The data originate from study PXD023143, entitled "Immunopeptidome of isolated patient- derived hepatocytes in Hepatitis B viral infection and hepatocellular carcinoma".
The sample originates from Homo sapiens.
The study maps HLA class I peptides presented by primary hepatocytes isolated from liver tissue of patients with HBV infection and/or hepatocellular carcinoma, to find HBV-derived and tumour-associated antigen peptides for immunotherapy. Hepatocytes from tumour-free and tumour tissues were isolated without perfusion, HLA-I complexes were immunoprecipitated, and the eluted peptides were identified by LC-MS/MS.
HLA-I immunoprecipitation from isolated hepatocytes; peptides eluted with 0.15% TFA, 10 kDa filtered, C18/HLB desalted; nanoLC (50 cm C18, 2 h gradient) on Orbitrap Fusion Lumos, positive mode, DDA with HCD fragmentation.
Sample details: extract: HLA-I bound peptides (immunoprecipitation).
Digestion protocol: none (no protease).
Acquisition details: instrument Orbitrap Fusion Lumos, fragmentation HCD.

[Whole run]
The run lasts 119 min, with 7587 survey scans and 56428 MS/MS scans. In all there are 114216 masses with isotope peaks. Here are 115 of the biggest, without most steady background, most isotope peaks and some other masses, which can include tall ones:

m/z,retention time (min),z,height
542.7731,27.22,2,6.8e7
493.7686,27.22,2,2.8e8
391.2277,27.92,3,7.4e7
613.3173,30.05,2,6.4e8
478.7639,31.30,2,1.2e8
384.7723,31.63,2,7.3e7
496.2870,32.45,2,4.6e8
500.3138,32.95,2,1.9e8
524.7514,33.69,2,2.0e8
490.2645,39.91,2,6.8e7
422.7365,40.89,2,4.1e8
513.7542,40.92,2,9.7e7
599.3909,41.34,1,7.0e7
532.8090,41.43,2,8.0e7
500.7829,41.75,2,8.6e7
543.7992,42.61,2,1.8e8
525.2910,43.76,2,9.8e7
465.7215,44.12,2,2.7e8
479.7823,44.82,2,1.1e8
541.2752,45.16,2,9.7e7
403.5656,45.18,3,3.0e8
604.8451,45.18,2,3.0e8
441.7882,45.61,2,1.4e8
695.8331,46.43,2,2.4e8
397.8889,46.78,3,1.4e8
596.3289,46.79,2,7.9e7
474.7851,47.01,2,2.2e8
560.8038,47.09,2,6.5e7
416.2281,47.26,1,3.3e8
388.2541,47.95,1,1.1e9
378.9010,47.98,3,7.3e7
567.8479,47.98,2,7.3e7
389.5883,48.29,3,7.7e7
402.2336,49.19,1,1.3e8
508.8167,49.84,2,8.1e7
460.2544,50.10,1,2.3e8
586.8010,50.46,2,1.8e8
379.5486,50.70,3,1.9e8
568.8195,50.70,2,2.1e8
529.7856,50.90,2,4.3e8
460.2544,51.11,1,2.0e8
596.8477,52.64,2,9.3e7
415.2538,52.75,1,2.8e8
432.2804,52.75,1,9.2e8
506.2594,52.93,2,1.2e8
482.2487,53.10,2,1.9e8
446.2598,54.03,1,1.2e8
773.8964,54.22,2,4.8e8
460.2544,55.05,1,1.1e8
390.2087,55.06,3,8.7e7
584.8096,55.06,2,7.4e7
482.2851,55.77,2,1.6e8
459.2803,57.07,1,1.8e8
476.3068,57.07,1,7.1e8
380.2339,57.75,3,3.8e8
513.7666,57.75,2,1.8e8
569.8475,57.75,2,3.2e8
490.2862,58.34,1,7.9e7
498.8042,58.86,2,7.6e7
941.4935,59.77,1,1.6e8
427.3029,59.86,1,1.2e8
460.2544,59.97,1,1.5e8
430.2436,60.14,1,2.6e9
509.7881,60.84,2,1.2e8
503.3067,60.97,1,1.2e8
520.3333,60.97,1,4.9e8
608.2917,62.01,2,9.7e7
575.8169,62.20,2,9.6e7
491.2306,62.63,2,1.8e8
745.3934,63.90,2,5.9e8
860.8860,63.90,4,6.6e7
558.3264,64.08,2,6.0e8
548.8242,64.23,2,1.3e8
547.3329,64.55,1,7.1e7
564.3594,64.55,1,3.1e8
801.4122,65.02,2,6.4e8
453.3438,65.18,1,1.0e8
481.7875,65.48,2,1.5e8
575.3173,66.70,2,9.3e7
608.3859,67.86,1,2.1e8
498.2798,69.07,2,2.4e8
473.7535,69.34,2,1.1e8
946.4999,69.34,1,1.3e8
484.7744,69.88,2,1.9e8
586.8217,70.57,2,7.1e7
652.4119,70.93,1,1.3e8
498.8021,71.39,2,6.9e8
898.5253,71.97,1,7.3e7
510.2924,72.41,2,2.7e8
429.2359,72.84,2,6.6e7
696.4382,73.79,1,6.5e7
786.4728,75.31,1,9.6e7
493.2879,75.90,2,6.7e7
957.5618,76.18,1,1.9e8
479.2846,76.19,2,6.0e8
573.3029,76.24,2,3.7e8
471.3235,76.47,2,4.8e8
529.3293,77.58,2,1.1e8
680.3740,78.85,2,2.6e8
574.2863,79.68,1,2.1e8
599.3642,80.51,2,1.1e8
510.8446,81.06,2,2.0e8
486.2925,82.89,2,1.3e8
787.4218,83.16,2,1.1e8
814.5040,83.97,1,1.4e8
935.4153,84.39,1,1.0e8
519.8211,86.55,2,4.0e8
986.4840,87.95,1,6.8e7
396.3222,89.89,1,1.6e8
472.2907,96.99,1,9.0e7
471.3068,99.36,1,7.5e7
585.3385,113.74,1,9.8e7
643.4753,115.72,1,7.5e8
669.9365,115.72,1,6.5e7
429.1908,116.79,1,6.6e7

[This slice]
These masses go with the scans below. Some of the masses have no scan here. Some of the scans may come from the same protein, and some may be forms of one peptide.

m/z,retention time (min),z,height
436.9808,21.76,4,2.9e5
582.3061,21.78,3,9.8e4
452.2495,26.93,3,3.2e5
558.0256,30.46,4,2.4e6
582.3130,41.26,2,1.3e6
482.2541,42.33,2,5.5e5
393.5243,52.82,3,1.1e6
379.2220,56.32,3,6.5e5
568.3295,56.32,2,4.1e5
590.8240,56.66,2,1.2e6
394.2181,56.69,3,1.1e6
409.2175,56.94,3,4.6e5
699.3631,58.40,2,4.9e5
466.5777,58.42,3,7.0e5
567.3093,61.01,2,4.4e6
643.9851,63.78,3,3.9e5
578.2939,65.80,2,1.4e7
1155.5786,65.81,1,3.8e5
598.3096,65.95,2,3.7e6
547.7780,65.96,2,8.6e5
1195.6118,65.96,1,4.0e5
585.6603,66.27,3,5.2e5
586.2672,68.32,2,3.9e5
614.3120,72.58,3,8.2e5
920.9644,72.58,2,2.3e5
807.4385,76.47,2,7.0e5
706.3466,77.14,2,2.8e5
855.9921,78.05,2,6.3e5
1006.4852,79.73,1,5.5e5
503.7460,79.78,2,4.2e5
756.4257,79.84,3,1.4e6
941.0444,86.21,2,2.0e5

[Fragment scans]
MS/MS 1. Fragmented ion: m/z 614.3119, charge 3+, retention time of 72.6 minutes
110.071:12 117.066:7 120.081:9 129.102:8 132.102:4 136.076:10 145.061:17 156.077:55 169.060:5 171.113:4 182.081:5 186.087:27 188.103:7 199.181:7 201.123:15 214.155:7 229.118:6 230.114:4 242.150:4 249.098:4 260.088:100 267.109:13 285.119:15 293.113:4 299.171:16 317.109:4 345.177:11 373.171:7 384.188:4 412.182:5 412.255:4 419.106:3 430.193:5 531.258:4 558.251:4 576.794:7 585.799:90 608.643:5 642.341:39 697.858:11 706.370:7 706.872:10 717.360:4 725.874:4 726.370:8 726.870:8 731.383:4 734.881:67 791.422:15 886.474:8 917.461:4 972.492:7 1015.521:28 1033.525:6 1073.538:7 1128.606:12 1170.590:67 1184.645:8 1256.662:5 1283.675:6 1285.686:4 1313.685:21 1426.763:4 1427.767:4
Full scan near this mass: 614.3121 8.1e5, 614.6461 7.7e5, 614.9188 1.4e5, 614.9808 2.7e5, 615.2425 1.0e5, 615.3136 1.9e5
Best match: SGDLGQLPTGIRDFVEH
Match probability: 99%
Interpreted peaks:
156.077 → y_1
285.119 → y_2
384.188 → y_3
531.258 → y_4
972.492 → y_8
1073.538 → y_9
1170.590 → y_10
585.799 → y_10^2
1283.675 → y_11
642.341 → y_11^2
706.370 → y_12^2
734.881 → y_13^2
791.422 → y_14^2
145.061 → b_2
260.088 → b_3
373.171 → b_4
430.193 → b_5
558.251 → b_6
267.109 → y_2-H2O
576.794 → y_10-H2O^2
697.858 → y_12-NH3^2
725.874 → y_13-H2O^2
726.370 → y_13-NH3^2
412.182 → b_5-H2O
117.066 → a_2
345.177 → a_4
171.113 → internal LG
186.087 → internal GQ
201.123 → internal DL-CO
214.155 → internal QL-CO
229.118 → internal DL
242.150 → internal QL
299.171 → internal LGQ
412.255 → internal LGQL
110.071 → imm(H)
120.081 → imm(F)
706.872 → y_12^2 M+1
726.870 → y_13-NH3^2 M+1

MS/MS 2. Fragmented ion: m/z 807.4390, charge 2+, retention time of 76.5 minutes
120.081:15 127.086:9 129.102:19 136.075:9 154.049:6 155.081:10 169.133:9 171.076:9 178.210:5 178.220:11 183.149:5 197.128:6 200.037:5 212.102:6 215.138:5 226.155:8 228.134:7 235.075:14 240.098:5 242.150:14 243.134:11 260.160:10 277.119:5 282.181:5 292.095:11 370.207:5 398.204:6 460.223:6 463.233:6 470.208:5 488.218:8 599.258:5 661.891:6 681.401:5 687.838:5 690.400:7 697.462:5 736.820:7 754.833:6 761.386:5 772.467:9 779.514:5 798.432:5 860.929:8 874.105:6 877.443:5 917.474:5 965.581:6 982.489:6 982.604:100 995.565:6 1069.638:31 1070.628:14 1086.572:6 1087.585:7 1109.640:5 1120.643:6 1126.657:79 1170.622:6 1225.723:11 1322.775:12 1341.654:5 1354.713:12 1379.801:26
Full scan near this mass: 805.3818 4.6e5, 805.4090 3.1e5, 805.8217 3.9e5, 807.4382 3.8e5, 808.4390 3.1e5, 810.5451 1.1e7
Best match: SM(ox)GPVGSPLSRIGVQL
Match probability: 99%
Interpreted peaks:
260.160 → y_2
772.467 → y_7
982.604 → y_9
1069.638 → y_10
1126.657 → y_11
1225.723 → y_12
1322.775 → y_13
661.891 → y_13^2
1379.801 → y_14
690.400 → y_14^2
235.075 → b_2
292.095 → b_3
488.218 → b_5
1354.713 → b_14
242.150 → y_2-H2O
243.134 → y_2-NH3
965.581 → y_9-NH3
1109.640 → y_11-NH3
681.401 → y_14-H2O^2
171.076 → b_2-CH4SO
470.208 → b_5-H2O
460.223 → a_5
798.432 → parent-H2O^2
127.086 → internal GP-CO
155.081 → internal GP
169.133 → internal PV-CO
197.128 → internal PV
228.134 → internal VQ

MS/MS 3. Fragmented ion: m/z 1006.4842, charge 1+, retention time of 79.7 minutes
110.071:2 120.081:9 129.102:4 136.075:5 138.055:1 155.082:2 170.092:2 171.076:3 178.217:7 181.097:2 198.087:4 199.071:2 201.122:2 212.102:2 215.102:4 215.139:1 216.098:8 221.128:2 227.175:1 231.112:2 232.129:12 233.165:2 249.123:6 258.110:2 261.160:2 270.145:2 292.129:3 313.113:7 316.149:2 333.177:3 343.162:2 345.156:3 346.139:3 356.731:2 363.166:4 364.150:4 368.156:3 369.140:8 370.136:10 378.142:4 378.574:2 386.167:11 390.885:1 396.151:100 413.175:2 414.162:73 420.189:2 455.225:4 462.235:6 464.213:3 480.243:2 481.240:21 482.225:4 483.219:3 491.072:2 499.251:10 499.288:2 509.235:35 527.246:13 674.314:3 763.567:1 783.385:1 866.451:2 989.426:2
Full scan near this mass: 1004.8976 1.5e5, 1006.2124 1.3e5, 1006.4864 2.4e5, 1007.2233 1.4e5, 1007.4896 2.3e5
Best match: (pyro)-QSNTIFTNV
Match probability: 99%
Interpreted peaks:
232.129 → y_2
333.177 → y_3
480.243 → y_4
199.071 → b_2
313.113 → b_3
414.162 → b_4
527.246 → b_5
674.314 → b_6
462.235 → y_4-H2O
396.151 → b_4-H2O
509.235 → b_5-H2O
171.076 → a_2
386.167 → a_4
499.251 → a_5
198.087 → internal NT-H2O
215.139 → internal TI
216.098 → internal NT
221.128 → internal FT-CO
231.112 → internal FT-H2O
233.165 → internal IF-CO
249.123 → internal FT
261.160 → internal IF
345.156 → internal FTN-H2O
363.166 → internal FTN
120.081 → imm(F)

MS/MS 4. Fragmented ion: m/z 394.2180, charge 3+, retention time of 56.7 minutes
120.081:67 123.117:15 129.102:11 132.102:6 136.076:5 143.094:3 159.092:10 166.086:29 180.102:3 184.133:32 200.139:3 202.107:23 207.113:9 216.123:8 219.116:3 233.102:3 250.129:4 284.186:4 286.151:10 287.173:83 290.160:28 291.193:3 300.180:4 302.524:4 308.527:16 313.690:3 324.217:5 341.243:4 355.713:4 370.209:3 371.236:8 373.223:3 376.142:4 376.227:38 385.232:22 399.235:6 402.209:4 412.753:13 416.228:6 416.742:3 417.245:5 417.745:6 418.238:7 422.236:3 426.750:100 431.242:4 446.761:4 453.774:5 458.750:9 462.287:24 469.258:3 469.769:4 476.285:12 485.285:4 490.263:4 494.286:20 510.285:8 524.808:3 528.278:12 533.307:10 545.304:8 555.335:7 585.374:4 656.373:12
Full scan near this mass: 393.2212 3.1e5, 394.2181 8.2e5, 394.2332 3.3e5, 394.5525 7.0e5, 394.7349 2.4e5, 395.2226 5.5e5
Best match: RELEKLM(ox)VF
Match probability: 99%
Interpreted peaks:
166.086 → y_1
286.151 → b_2
399.235 → b_3
528.278 → b_4
656.373 → b_5
385.232 → b_6^2
458.750 → b_7^2
376.227 → b_6-H2O^2
371.236 → a_3
120.081 → imm(F)

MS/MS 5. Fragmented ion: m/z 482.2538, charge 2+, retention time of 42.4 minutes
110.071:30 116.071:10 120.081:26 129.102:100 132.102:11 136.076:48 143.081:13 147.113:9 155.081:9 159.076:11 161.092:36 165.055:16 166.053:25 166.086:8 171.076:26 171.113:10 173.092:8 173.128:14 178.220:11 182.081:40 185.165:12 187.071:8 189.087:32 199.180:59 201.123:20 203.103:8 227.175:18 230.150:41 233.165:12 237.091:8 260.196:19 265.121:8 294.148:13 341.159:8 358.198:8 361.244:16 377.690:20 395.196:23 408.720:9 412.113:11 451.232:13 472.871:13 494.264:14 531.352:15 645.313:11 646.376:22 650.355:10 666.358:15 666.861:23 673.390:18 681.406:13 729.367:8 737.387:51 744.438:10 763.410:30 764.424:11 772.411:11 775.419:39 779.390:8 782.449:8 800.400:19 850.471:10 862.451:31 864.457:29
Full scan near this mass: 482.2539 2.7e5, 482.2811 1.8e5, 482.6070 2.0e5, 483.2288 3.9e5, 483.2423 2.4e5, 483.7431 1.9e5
Best match: TSEDGITKI
Match probability: 99%
Interpreted peaks:
132.102 → y_1
260.196 → y_2
361.244 → y_3
531.352 → y_5
646.376 → y_6
775.419 → y_7
862.451 → y_8
189.087 → b_2
171.076 → b_2-H2O
161.092 → a_2
Apparently also in the isolation window: ILSGVVTKM(ox) [z=2] - y_1 166.053, b_2 227.175, y_2 294.148, y_3 395.196, y_4 494.264, y_6 650.355, y_7 737.387, y_8 850.471

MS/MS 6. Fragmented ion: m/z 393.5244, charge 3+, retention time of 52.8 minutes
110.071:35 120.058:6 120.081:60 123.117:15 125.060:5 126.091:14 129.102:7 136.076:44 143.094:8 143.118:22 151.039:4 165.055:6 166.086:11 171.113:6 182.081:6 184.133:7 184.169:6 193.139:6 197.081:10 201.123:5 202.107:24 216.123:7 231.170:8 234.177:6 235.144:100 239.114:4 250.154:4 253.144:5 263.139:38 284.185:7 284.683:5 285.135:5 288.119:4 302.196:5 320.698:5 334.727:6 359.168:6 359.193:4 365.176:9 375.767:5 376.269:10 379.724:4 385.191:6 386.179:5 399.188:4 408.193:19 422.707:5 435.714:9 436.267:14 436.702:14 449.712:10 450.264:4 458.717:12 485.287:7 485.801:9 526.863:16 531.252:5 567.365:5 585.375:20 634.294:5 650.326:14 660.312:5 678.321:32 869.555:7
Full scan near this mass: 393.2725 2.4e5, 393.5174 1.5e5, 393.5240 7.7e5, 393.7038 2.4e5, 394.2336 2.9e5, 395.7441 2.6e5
Best match: SDRATFHTPF
Match probability: 99%
Interpreted peaks:
166.086 → y_1
263.139 → y_2
359.168 → b_3
531.252 → b_5
678.321 → b_6
408.193 → b_7^2
458.717 → b_8^2
660.312 → b_6-H2O
399.188 → b_7-H2O^2
449.712 → b_8-H2O^2
650.326 → a_6
386.179 → internal TFH
110.071 → imm(H)
120.081 → imm(F)

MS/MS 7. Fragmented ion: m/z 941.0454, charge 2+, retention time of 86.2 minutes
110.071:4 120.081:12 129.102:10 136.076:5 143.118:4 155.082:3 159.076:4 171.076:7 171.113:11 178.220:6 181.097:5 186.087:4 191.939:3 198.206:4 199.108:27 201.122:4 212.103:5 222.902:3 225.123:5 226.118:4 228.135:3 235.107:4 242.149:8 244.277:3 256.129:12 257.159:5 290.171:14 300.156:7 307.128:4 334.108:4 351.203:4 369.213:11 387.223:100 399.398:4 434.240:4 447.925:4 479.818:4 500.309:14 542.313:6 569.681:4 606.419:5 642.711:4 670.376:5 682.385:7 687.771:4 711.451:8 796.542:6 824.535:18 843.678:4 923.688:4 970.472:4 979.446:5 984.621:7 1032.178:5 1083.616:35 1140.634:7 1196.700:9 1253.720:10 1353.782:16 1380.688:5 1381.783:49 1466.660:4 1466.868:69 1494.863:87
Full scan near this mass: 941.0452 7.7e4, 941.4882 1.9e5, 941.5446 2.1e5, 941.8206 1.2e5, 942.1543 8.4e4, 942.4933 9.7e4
Best match: IQTLRVLSGDLGQLPTGI
Match probability: 99%
Interpreted peaks:
290.171 → y_3
387.223 → y_4
500.309 → y_5
242.149 → b_2
711.451 → b_6
824.535 → b_7
1083.616 → b_10
542.313 → b_10^2
1196.700 → b_11
1253.720 → b_12
1381.783 → b_13
1494.863 → b_14
171.113 → y_2-H2O
369.213 → y_4-H2O
225.123 → b_2-NH3
682.385 → b_13-H2O^2
796.542 → a_7
1353.782 → a_13
1466.868 → a_14
159.076 → internal TG
181.097 → internal PT-H2O
186.087 → internal GQ
199.108 → internal PT
201.122 → internal LS
256.129 → internal PTG

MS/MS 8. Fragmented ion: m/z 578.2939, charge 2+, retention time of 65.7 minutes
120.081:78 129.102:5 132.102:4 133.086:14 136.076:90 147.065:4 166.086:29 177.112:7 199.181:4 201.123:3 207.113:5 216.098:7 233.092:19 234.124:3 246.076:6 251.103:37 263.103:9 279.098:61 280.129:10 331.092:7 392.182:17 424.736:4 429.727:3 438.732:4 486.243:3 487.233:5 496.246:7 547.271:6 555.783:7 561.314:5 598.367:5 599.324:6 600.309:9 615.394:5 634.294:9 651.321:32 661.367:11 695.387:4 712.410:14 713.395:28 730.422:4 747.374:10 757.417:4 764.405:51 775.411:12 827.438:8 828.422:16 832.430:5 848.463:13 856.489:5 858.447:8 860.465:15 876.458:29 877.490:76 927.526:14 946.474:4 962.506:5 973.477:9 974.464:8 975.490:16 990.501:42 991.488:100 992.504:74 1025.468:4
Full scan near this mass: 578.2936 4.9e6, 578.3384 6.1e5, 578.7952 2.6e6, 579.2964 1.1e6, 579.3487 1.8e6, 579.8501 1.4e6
Best match: YDLLRNTNF
Match probability: 99%
Interpreted peaks:
166.086 → y_1
280.129 → y_2
651.321 → y_5
764.405 → y_6
877.490 → y_7
279.098 → b_2
392.182 → b_3
661.367 → b_5
775.411 → b_6
876.458 → b_7
438.732 → b_7^2
990.501 → b_8
263.103 → y_2-NH3
634.294 → y_5-NH3
747.374 → y_6-NH3
860.465 → y_7-NH3
975.490 → y_8-NH3
858.447 → b_7-H2O
429.727 → b_7-H2O^2
973.477 → b_8-NH3
251.103 → a_2
848.463 → a_7
962.506 → a_8
216.098 → internal NT
486.243 → internal RNTN
120.081 → imm(F)
136.076 → imm(Y)

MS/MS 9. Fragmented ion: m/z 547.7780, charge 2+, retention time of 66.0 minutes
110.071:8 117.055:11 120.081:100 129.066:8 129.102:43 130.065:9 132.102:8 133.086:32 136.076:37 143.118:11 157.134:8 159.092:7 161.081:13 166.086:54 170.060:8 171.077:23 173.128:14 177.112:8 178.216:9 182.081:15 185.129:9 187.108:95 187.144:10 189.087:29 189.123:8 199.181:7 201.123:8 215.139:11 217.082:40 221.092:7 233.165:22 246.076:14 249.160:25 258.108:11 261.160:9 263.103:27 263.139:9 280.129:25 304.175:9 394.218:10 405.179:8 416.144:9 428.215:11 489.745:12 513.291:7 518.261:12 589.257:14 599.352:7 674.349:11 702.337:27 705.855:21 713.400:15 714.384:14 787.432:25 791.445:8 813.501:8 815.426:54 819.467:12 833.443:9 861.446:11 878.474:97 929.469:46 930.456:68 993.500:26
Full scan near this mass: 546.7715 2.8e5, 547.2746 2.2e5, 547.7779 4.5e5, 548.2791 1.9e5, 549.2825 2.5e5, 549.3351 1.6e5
Best match: TDSERLLNF
Match probability: 99%
Interpreted peaks:
166.086 → y_1
280.129 → y_2
791.445 → y_6
878.474 → y_7
993.500 → y_8
217.082 → b_2
589.257 → b_5
702.337 → b_6
815.426 → b_7
929.469 → b_8
263.103 → y_2-NH3
861.446 → y_7-NH3
189.087 → a_2
674.349 → a_6
787.432 → a_7
120.081 → imm(F)

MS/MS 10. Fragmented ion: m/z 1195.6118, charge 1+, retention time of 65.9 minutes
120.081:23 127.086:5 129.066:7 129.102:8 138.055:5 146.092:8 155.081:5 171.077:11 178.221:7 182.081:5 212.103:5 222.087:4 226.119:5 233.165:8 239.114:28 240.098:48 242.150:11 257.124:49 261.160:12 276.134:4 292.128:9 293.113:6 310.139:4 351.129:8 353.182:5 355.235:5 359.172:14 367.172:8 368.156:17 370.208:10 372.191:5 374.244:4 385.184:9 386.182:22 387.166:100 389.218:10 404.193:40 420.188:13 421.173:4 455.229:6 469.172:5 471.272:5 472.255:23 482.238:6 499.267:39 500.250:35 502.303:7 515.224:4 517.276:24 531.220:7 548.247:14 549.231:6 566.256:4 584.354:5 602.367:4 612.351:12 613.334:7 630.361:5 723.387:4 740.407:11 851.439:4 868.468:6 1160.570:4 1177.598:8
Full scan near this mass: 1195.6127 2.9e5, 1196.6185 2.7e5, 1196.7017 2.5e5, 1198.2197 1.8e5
Best match: QQFLIQQQY
Match probability: 99%
Interpreted peaks:
182.081 → y_1
310.139 → y_2
566.256 → y_4
257.124 → b_2
404.193 → b_3
517.276 → b_4
630.361 → b_5
292.128 → y_2-H2O
420.188 → y_3-H2O
548.247 → y_4-H2O
549.231 → y_4-NH3
499.267 → b_4-H2O
500.250 → b_4-NH3
612.351 → b_5-H2O
613.334 → b_5-NH3
740.407 → b_6-H2O
868.468 → b_7-H2O
602.367 → a_5
1177.598 → parent-H2O
355.235 → internal LIQ
370.208 → internal IQQ
374.244 → internal FLI
385.184 → internal QQQ
389.218 → internal QFL
502.303 → internal QFLI
120.081 → imm(F)

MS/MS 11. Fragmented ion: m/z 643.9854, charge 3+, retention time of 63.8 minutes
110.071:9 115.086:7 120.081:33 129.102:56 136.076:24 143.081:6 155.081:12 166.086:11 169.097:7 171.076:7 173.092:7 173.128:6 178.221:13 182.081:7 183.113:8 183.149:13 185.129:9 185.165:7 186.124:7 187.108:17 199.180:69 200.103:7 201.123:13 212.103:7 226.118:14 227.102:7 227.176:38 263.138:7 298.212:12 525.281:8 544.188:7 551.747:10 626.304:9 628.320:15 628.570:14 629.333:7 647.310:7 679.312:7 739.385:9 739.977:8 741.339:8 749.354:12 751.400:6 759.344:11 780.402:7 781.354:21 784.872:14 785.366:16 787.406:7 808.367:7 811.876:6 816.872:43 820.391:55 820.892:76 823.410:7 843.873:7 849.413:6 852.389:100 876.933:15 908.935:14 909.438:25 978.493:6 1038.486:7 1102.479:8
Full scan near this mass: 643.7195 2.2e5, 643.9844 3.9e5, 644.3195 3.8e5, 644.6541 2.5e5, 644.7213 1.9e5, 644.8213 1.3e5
Best match: unidentified

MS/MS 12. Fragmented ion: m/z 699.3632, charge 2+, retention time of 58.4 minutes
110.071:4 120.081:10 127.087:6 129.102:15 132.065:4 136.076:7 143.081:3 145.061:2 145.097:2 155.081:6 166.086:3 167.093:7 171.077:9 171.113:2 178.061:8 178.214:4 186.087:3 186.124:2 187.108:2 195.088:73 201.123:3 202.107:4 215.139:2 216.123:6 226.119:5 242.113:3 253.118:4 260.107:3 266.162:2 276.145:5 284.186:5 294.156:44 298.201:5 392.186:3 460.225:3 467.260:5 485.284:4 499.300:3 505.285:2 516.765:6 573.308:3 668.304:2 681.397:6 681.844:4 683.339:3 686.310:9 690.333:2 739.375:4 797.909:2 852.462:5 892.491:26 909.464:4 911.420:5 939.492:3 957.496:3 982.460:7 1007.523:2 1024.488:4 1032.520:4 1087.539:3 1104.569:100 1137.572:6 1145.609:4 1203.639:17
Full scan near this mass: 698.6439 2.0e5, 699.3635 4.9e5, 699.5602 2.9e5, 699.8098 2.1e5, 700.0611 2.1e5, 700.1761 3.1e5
Best match: GHVPDQREIISF
Match probability: 99%
Interpreted peaks:
166.086 → y_1
253.118 → y_2
892.491 → y_7
1007.523 → y_8
1104.569 → y_9
1203.639 → y_10
195.088 → b_2
294.156 → b_3
460.225 → b_8^2
1032.520 → b_9
516.765 → b_9^2
1145.609 → b_10
573.308 → b_10^2
1087.539 → y_9-NH3
276.145 → b_3-H2O
167.093 → a_2
266.162 → a_3
201.123 → internal IS
739.375 → internal PDQREI
110.071 → imm(H)
120.081 → imm(F)

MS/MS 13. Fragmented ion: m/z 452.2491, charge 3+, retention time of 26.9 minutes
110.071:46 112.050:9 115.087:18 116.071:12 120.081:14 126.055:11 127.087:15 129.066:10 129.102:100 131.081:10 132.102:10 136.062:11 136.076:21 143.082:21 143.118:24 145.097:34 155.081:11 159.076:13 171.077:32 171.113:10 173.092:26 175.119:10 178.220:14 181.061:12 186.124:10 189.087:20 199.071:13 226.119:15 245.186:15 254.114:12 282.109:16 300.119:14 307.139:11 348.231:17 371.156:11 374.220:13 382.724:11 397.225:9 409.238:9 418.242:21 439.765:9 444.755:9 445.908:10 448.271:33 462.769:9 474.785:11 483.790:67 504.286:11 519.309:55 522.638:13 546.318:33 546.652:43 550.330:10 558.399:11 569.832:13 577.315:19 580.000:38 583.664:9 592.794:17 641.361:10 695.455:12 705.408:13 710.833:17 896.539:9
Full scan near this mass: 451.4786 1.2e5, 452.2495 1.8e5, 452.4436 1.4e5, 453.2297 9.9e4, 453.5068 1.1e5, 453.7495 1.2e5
Best match: ESTAAAEHKGKII
Match probability: 99%
Interpreted peaks:
132.102 → y_1
245.186 → y_2
558.399 → y_5
695.455 → y_6
348.231 → y_6^2
448.271 → y_8^2
483.790 → y_9^2
519.309 → y_10^2
569.832 → y_11^2
474.785 → y_9-H2O^2
199.071 → b_2-H2O
300.119 → b_3-H2O
371.156 → b_4-H2O
189.087 → a_2
110.071 → imm(H)

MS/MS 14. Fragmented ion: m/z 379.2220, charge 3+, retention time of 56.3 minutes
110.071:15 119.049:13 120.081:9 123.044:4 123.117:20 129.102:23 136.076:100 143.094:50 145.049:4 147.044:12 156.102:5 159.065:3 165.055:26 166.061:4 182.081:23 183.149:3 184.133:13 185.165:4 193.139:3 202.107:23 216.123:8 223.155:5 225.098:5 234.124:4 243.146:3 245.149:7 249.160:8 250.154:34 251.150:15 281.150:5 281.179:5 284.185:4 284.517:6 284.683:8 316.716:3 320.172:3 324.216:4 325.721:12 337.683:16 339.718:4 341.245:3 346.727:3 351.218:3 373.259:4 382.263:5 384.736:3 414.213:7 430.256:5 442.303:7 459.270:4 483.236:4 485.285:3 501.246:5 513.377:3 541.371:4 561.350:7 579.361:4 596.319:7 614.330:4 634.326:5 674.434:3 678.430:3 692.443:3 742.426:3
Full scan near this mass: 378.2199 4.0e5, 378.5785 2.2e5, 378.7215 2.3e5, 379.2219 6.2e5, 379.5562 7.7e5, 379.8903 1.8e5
Best match: YLHSIKIVY
Match probability: 99%
Interpreted peaks:
182.081 → y_1
281.150 → y_2
430.256 → y_7^2
414.213 → b_3
501.246 → b_4
614.330 → b_5
742.426 → b_6
483.236 → b_4-H2O
596.319 → b_5-H2O
249.160 → a_2
442.303 → internal SIKI
110.071 → imm(H)
136.076 → imm(Y)

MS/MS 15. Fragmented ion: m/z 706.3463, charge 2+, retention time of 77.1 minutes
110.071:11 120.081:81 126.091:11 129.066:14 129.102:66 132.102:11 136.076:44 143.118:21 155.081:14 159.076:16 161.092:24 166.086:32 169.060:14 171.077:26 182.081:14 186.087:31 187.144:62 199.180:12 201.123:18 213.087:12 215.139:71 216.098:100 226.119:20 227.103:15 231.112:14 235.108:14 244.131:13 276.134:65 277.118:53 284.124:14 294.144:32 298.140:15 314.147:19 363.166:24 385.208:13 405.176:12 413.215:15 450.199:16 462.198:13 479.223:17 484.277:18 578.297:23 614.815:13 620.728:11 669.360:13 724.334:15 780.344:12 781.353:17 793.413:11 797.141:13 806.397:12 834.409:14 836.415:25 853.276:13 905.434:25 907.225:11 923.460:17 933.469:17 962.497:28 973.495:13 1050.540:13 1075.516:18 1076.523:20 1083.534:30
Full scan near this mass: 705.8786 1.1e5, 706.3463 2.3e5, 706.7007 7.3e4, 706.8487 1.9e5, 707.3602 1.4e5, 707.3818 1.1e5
Best match: SQFSPSSLVGQQF
Match probability: 99%
Interpreted peaks:
166.086 → y_1
294.144 → y_2
479.223 → y_4
578.297 → y_5
962.497 → y_9
216.098 → b_2
363.166 → b_3
450.199 → b_4
834.409 → b_8
933.469 → b_9
276.134 → y_2-H2O
277.118 → y_2-NH3
405.176 → y_3-NH3
462.198 → y_4-NH3
314.147 → internal GQQ
385.208 → internal PSSL
413.215 → internal VGQQ
484.277 → internal PSSLV
120.081 → imm(F)

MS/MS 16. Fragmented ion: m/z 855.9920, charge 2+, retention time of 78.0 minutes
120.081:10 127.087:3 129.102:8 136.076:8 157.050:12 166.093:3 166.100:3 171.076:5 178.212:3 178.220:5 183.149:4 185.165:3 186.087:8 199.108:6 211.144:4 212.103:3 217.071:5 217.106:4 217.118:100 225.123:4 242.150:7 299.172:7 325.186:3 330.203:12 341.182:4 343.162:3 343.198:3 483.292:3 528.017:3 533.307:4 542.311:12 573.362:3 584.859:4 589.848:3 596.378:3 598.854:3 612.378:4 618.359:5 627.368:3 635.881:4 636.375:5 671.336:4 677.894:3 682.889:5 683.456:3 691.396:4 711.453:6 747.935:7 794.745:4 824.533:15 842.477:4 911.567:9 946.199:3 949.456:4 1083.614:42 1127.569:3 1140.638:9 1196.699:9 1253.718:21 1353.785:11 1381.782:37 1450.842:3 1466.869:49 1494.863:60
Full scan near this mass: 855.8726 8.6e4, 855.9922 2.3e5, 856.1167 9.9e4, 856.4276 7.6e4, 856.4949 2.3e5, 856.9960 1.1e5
Against scan 7, this peptide measures about 170.11 Da lighter. Recurring here: scan 7's b_6, b_7, b_10, b_10^2, b_11, b_12, b_13 and b_14. Moved by the same mass: that scan's y_4 to 217.118 (y_2 here), y_5 to 330.203 (y_3 here).
Best match: IQTLRVLSGDLGQLPT
Match probability: 99%
Interpreted peaks:
217.118 → y_2
330.203 → y_3
242.150 → b_2
343.198 → b_3
612.378 → b_5
711.453 → b_6
824.533 → b_7
911.567 → b_8
1083.614 → b_10
542.311 → b_10^2
1196.699 → b_11
598.854 → b_11^2
1253.718 → b_12
627.368 → b_12^2
1381.782 → b_13
691.396 → b_13^2
1494.863 → b_14
747.935 → b_14^2
199.108 → y_2-H2O
225.123 → b_2-NH3
325.186 → b_3-H2O
533.307 → b_10-H2O^2
589.848 → b_11-H2O^2
618.359 → b_12-H2O^2
683.456 → a_6
1353.785 → a_13
1466.869 → a_14
183.149 → internal LP-CO
186.087 → internal GQ
211.144 → internal LP
299.172 → internal LGQ
343.162 → internal GDLG

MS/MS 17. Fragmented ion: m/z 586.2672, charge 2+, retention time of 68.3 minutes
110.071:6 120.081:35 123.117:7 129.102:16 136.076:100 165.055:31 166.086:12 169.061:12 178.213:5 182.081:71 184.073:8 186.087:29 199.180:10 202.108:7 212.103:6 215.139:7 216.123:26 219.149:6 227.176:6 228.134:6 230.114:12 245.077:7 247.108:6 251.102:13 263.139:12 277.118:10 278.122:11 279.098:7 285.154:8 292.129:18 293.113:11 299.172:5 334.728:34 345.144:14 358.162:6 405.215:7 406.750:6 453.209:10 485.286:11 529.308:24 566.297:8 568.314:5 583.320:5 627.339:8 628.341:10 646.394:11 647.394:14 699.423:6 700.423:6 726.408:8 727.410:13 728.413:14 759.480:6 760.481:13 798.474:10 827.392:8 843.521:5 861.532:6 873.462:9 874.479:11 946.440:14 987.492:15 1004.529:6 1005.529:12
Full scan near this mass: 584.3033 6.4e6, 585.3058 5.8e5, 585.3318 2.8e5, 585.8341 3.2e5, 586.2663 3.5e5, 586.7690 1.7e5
Best match: GQIGNLEDYY
Match probability: 99%
Interpreted peaks:
182.081 → y_1
345.144 → y_2
186.087 → b_2
299.172 → b_3
583.320 → b_6
827.392 → b_8
169.061 → b_2-NH3
453.209 → b_5-NH3
566.297 → b_6-NH3
285.154 → internal IGN
358.162 → internal LED
136.076 → imm(Y)

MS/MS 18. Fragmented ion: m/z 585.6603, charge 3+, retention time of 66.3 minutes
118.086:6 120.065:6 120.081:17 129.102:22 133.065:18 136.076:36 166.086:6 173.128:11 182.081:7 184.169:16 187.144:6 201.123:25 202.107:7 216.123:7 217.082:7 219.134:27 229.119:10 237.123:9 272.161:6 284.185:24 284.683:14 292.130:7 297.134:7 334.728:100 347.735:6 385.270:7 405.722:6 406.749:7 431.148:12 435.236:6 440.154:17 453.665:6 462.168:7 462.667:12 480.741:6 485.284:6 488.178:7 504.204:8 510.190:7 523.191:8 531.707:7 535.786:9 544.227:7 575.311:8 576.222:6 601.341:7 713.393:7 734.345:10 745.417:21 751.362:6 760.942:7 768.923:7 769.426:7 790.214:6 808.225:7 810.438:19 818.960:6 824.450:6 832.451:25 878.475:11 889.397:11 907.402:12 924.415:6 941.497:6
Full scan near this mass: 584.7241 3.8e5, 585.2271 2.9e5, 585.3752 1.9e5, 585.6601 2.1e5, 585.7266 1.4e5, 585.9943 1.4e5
Best match: VPKEGALDLSGLRAIDT
Match probability: 90%
Interpreted peaks:
120.065 → y_1
575.311 → y_5
745.417 → y_7
832.451 → y_8
810.438 → b_8
405.722 → b_8^2
760.942 → b_15^2
217.082 → y_2-H2O

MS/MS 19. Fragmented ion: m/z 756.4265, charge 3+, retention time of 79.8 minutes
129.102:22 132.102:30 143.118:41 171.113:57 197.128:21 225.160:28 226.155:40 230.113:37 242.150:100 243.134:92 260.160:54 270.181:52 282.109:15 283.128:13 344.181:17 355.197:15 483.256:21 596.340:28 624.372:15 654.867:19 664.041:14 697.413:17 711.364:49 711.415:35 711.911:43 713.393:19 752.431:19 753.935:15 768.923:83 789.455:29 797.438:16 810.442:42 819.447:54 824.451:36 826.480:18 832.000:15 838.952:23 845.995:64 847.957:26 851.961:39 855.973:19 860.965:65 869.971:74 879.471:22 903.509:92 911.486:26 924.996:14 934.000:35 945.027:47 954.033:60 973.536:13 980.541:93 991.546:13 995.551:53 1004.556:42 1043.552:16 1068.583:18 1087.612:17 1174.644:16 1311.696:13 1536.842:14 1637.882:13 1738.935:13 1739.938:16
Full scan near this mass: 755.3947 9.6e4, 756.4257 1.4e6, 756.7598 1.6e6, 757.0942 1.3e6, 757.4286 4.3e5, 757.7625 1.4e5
Best match: GLVPKEGALDLSGLRAIDTTQL
Match probability: 99%
Interpreted peaks:
132.102 → y_1
260.160 → y_2
1087.612 → y_10
1174.644 → y_11
171.113 → b_2
270.181 → b_3
624.372 → b_6
752.431 → b_8
980.541 → b_10
753.935 → b_15^2
789.455 → b_16^2
845.995 → b_17^2
903.509 → b_18^2
954.033 → b_19^2
1004.556 → b_20^2
1068.583 → b_21^2
242.150 → y_2-H2O
243.134 → y_2-NH3
344.181 → y_3-NH3
945.027 → b_19-H2O^2
995.551 → b_20-H2O^2
143.118 → a_2
197.128 → internal VP
226.155 → internal PK
230.113 → internal TQ
355.197 → internal PKE
483.256 → internal PKEGA
596.340 → internal PKEGAL

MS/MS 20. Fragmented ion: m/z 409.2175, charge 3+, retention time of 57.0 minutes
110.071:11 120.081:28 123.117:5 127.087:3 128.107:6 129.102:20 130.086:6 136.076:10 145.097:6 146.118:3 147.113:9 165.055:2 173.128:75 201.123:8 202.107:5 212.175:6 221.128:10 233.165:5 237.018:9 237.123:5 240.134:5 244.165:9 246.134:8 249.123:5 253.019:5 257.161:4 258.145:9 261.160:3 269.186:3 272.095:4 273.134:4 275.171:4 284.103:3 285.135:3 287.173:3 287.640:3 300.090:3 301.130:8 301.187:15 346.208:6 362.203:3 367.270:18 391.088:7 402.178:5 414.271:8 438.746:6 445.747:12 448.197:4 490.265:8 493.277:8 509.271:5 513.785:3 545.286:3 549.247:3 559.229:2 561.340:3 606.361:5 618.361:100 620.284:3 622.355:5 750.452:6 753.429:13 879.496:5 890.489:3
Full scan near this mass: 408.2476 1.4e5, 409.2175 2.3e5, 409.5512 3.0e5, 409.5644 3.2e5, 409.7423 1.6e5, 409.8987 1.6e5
Best match: ATYHFIFAQK
Match probability: 99%
Interpreted peaks:
147.113 → y_1
275.171 → y_2
346.208 → y_3
493.277 → y_4
606.361 → y_5
753.429 → y_6
890.489 → y_7
445.747 → y_7^2
620.284 → b_5
129.102 → y_1-H2O
130.086 → y_1-NH3
257.161 → y_2-H2O
258.145 → y_2-NH3
145.097 → a_2
402.178 → internal TYH
448.197 → internal YHF
545.286 → internal HFIF
549.247 → internal TYHF
110.071 → imm(H)
120.081 → imm(F)
136.076 → imm(Y)
Apparently also in the isolation window: SLGFLGPK [z=2] - b_2 201.123, y_2 244.165, y_3 301.187, y_4 414.271, y_5 561.340, y_6 618.361

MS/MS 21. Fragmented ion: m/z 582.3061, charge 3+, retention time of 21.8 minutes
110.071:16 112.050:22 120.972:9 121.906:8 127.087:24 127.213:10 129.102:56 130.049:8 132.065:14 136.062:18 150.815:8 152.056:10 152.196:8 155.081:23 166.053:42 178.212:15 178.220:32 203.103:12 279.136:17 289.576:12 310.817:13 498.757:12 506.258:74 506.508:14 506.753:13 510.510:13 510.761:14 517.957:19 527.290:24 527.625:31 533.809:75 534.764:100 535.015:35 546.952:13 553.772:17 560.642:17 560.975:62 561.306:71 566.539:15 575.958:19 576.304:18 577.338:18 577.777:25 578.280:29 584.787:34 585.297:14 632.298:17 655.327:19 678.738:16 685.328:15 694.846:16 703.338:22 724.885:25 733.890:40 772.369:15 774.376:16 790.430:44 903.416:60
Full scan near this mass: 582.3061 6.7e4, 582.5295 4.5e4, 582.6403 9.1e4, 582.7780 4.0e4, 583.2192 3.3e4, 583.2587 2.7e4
Best match: RSESTAAAEHKGKIIM(ox)
Match probability: 90%
Interpreted peaks:
166.053 → y_1
279.136 → y_2
577.338 → y_5
632.298 → b_6
703.338 → b_7
774.376 → b_8
903.416 → b_9
584.787 → b_11^2
733.890 → b_14^2
790.430 → b_15^2
685.328 → b_7-H2O
724.885 → b_14-H2O^2
560.975 → parent-CH4SO^3
576.304 → parent-H2O^3
110.071 → imm(H)
561.306 → parent-CH4SO^3 M+1

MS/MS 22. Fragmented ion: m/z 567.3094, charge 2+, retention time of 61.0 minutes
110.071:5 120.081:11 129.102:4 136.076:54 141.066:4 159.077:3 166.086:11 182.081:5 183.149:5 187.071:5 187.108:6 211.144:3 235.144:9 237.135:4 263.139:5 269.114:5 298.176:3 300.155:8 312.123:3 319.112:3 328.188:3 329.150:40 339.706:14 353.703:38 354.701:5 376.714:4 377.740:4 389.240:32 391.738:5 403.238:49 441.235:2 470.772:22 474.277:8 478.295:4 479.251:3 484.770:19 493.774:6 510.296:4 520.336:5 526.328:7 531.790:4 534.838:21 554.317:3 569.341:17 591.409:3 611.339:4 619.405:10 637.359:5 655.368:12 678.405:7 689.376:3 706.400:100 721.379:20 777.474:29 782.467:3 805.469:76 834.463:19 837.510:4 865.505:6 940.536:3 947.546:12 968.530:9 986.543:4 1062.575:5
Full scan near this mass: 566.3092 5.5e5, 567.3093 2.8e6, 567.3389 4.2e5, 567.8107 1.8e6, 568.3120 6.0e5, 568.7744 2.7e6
Best match: ADLIRHVYF
Match probability: 99%
Interpreted peaks:
166.086 → y_1
329.150 → y_2
721.379 → y_5
834.463 → y_6
947.546 → y_7
474.277 → y_7^2
1062.575 → y_8
531.790 → y_8^2
187.071 → b_2
300.155 → b_3
569.341 → b_5
706.400 → b_6
353.703 → b_6^2
805.469 → b_7
403.238 → b_7^2
968.530 → b_8
484.770 → b_8^2
689.376 → b_6-NH3
159.077 → a_2
678.405 → a_6
777.474 → a_7
940.536 → a_8
235.144 → internal VY-CO
237.135 → internal HV
263.139 → internal VY
520.336 → internal LIRH
110.071 → imm(H)
120.081 → imm(F)
136.076 → imm(Y)

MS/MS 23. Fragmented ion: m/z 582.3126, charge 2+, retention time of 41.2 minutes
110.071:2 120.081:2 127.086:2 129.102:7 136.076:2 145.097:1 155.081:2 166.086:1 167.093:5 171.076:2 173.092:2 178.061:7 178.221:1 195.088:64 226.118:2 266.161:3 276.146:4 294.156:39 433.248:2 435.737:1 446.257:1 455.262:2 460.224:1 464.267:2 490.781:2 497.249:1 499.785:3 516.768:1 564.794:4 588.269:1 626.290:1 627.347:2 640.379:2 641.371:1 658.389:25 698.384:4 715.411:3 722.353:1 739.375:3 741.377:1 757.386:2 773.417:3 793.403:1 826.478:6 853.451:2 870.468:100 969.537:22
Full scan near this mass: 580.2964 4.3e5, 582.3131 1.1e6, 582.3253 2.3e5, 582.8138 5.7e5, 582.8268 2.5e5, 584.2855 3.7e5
Relative to scan 12, this peptide measures about 234.10 Da lighter. The peaks in common include that scan's b_2, b_3, b_8^2 and b_9^2. Moved by the same mass: scan 12's y_7 to 658.389 (y_5 here), y_8 to 773.417 (y_6 here), y_9 to 870.468 (y_7 here), y_10 to 969.537 (y_8 here).
Best match: GHVPDQREII
Match probability: 99%
Interpreted peaks:
658.389 → y_5
773.417 → y_6
870.468 → y_7
435.737 → y_7^2
969.537 → y_8
195.088 → b_2
294.156 → b_3
460.224 → b_8^2
516.768 → b_9^2
640.379 → y_5-H2O
276.146 → b_3-H2O
167.093 → a_2
266.161 → a_3
497.249 → internal PDQR
626.290 → internal PDQRE
739.375 → internal PDQREI
110.071 → imm(H)

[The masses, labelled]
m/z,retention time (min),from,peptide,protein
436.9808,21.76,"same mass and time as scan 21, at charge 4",RSESTAAAEHKGKIIM(ox),PCK2
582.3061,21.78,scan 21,RSESTAAAEHKGKIIM(ox),PCK2
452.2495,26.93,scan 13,ESTAAAEHKGKII,PCK2
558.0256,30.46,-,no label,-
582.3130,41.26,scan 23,GHVPDQREII,PCK2
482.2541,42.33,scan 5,TSEDGITKI,ECI2
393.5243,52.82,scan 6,SDRATFHTPF,ECI2
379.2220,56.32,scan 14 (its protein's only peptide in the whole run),YLHSIKIVY,SGK3 (rests on one peptide)
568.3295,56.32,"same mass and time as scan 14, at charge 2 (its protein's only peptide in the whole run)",YLHSIKIVY,SGK3 (rests on one peptide)
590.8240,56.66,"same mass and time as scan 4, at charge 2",RELEKLM(ox)VF,TAPT1
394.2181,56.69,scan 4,RELEKLM(ox)VF,TAPT1
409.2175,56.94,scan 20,ATYHFIFAQK,BLTP1
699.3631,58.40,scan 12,GHVPDQREIISF,PCK2
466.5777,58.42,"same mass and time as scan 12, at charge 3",GHVPDQREIISF,PCK2
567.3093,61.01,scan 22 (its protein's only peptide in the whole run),ADLIRHVYF,HINFP (rests on one peptide)
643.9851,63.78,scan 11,no label,-
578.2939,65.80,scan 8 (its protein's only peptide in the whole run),YDLLRNTNF,DYRK1A (rests on one peptide)
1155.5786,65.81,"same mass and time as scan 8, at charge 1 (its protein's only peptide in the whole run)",YDLLRNTNF,DYRK1A (rests on one peptide)
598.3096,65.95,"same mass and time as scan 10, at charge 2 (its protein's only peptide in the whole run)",QQFLIQQQY,GIGYF2 (rests on one peptide)
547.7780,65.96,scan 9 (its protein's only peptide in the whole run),TDSERLLNF,ABCC10 (rests on one peptide)
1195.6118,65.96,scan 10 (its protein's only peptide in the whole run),QQFLIQQQY,GIGYF2 (rests on one peptide)
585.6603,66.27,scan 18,VPKEGALDLSGLRAIDT,PCK2
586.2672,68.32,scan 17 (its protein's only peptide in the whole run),GQIGNLEDYY,PCSK6 (rests on one peptide)
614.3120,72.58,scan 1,SGDLGQLPTGIRDFVEH,PCK2
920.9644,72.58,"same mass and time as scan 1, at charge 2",SGDLGQLPTGIRDFVEH,PCK2
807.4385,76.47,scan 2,SM(ox)GPVGSPLSRIGVQL,PCK2
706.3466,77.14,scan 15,SQFSPSSLVGQQF,LSM14A
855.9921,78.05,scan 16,IQTLRVLSGDLGQLPT,PCK2
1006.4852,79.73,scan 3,(pyro)-QSNTIFTNV,PCK2
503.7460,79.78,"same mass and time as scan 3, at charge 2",(pyro)-QSNTIFTNV,PCK2
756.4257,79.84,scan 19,GLVPKEGALDLSGLRAIDTTQL,PCK2
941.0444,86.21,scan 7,IQTLRVLSGDLGQLPTGI,PCK2

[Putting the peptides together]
- Scans 1, 2, 3, 7, 12, 13, 16, 18, 19, 21 and 23: 11 peptides of Phosphoenolpyruvate carboxykinase [GTP], mitochondrial (PCK2, Q16822). These scans cover residues 27-50, 163-178, 238-249, 370-378, 479-494 and 574-595 of its 640 residues.
- Scans 5 and 6: 2 peptides of Enoyl-CoA delta isomerase 2 (ECI2, O75521). These scans cover residues 145-153 and 263-272 of its 394 residues.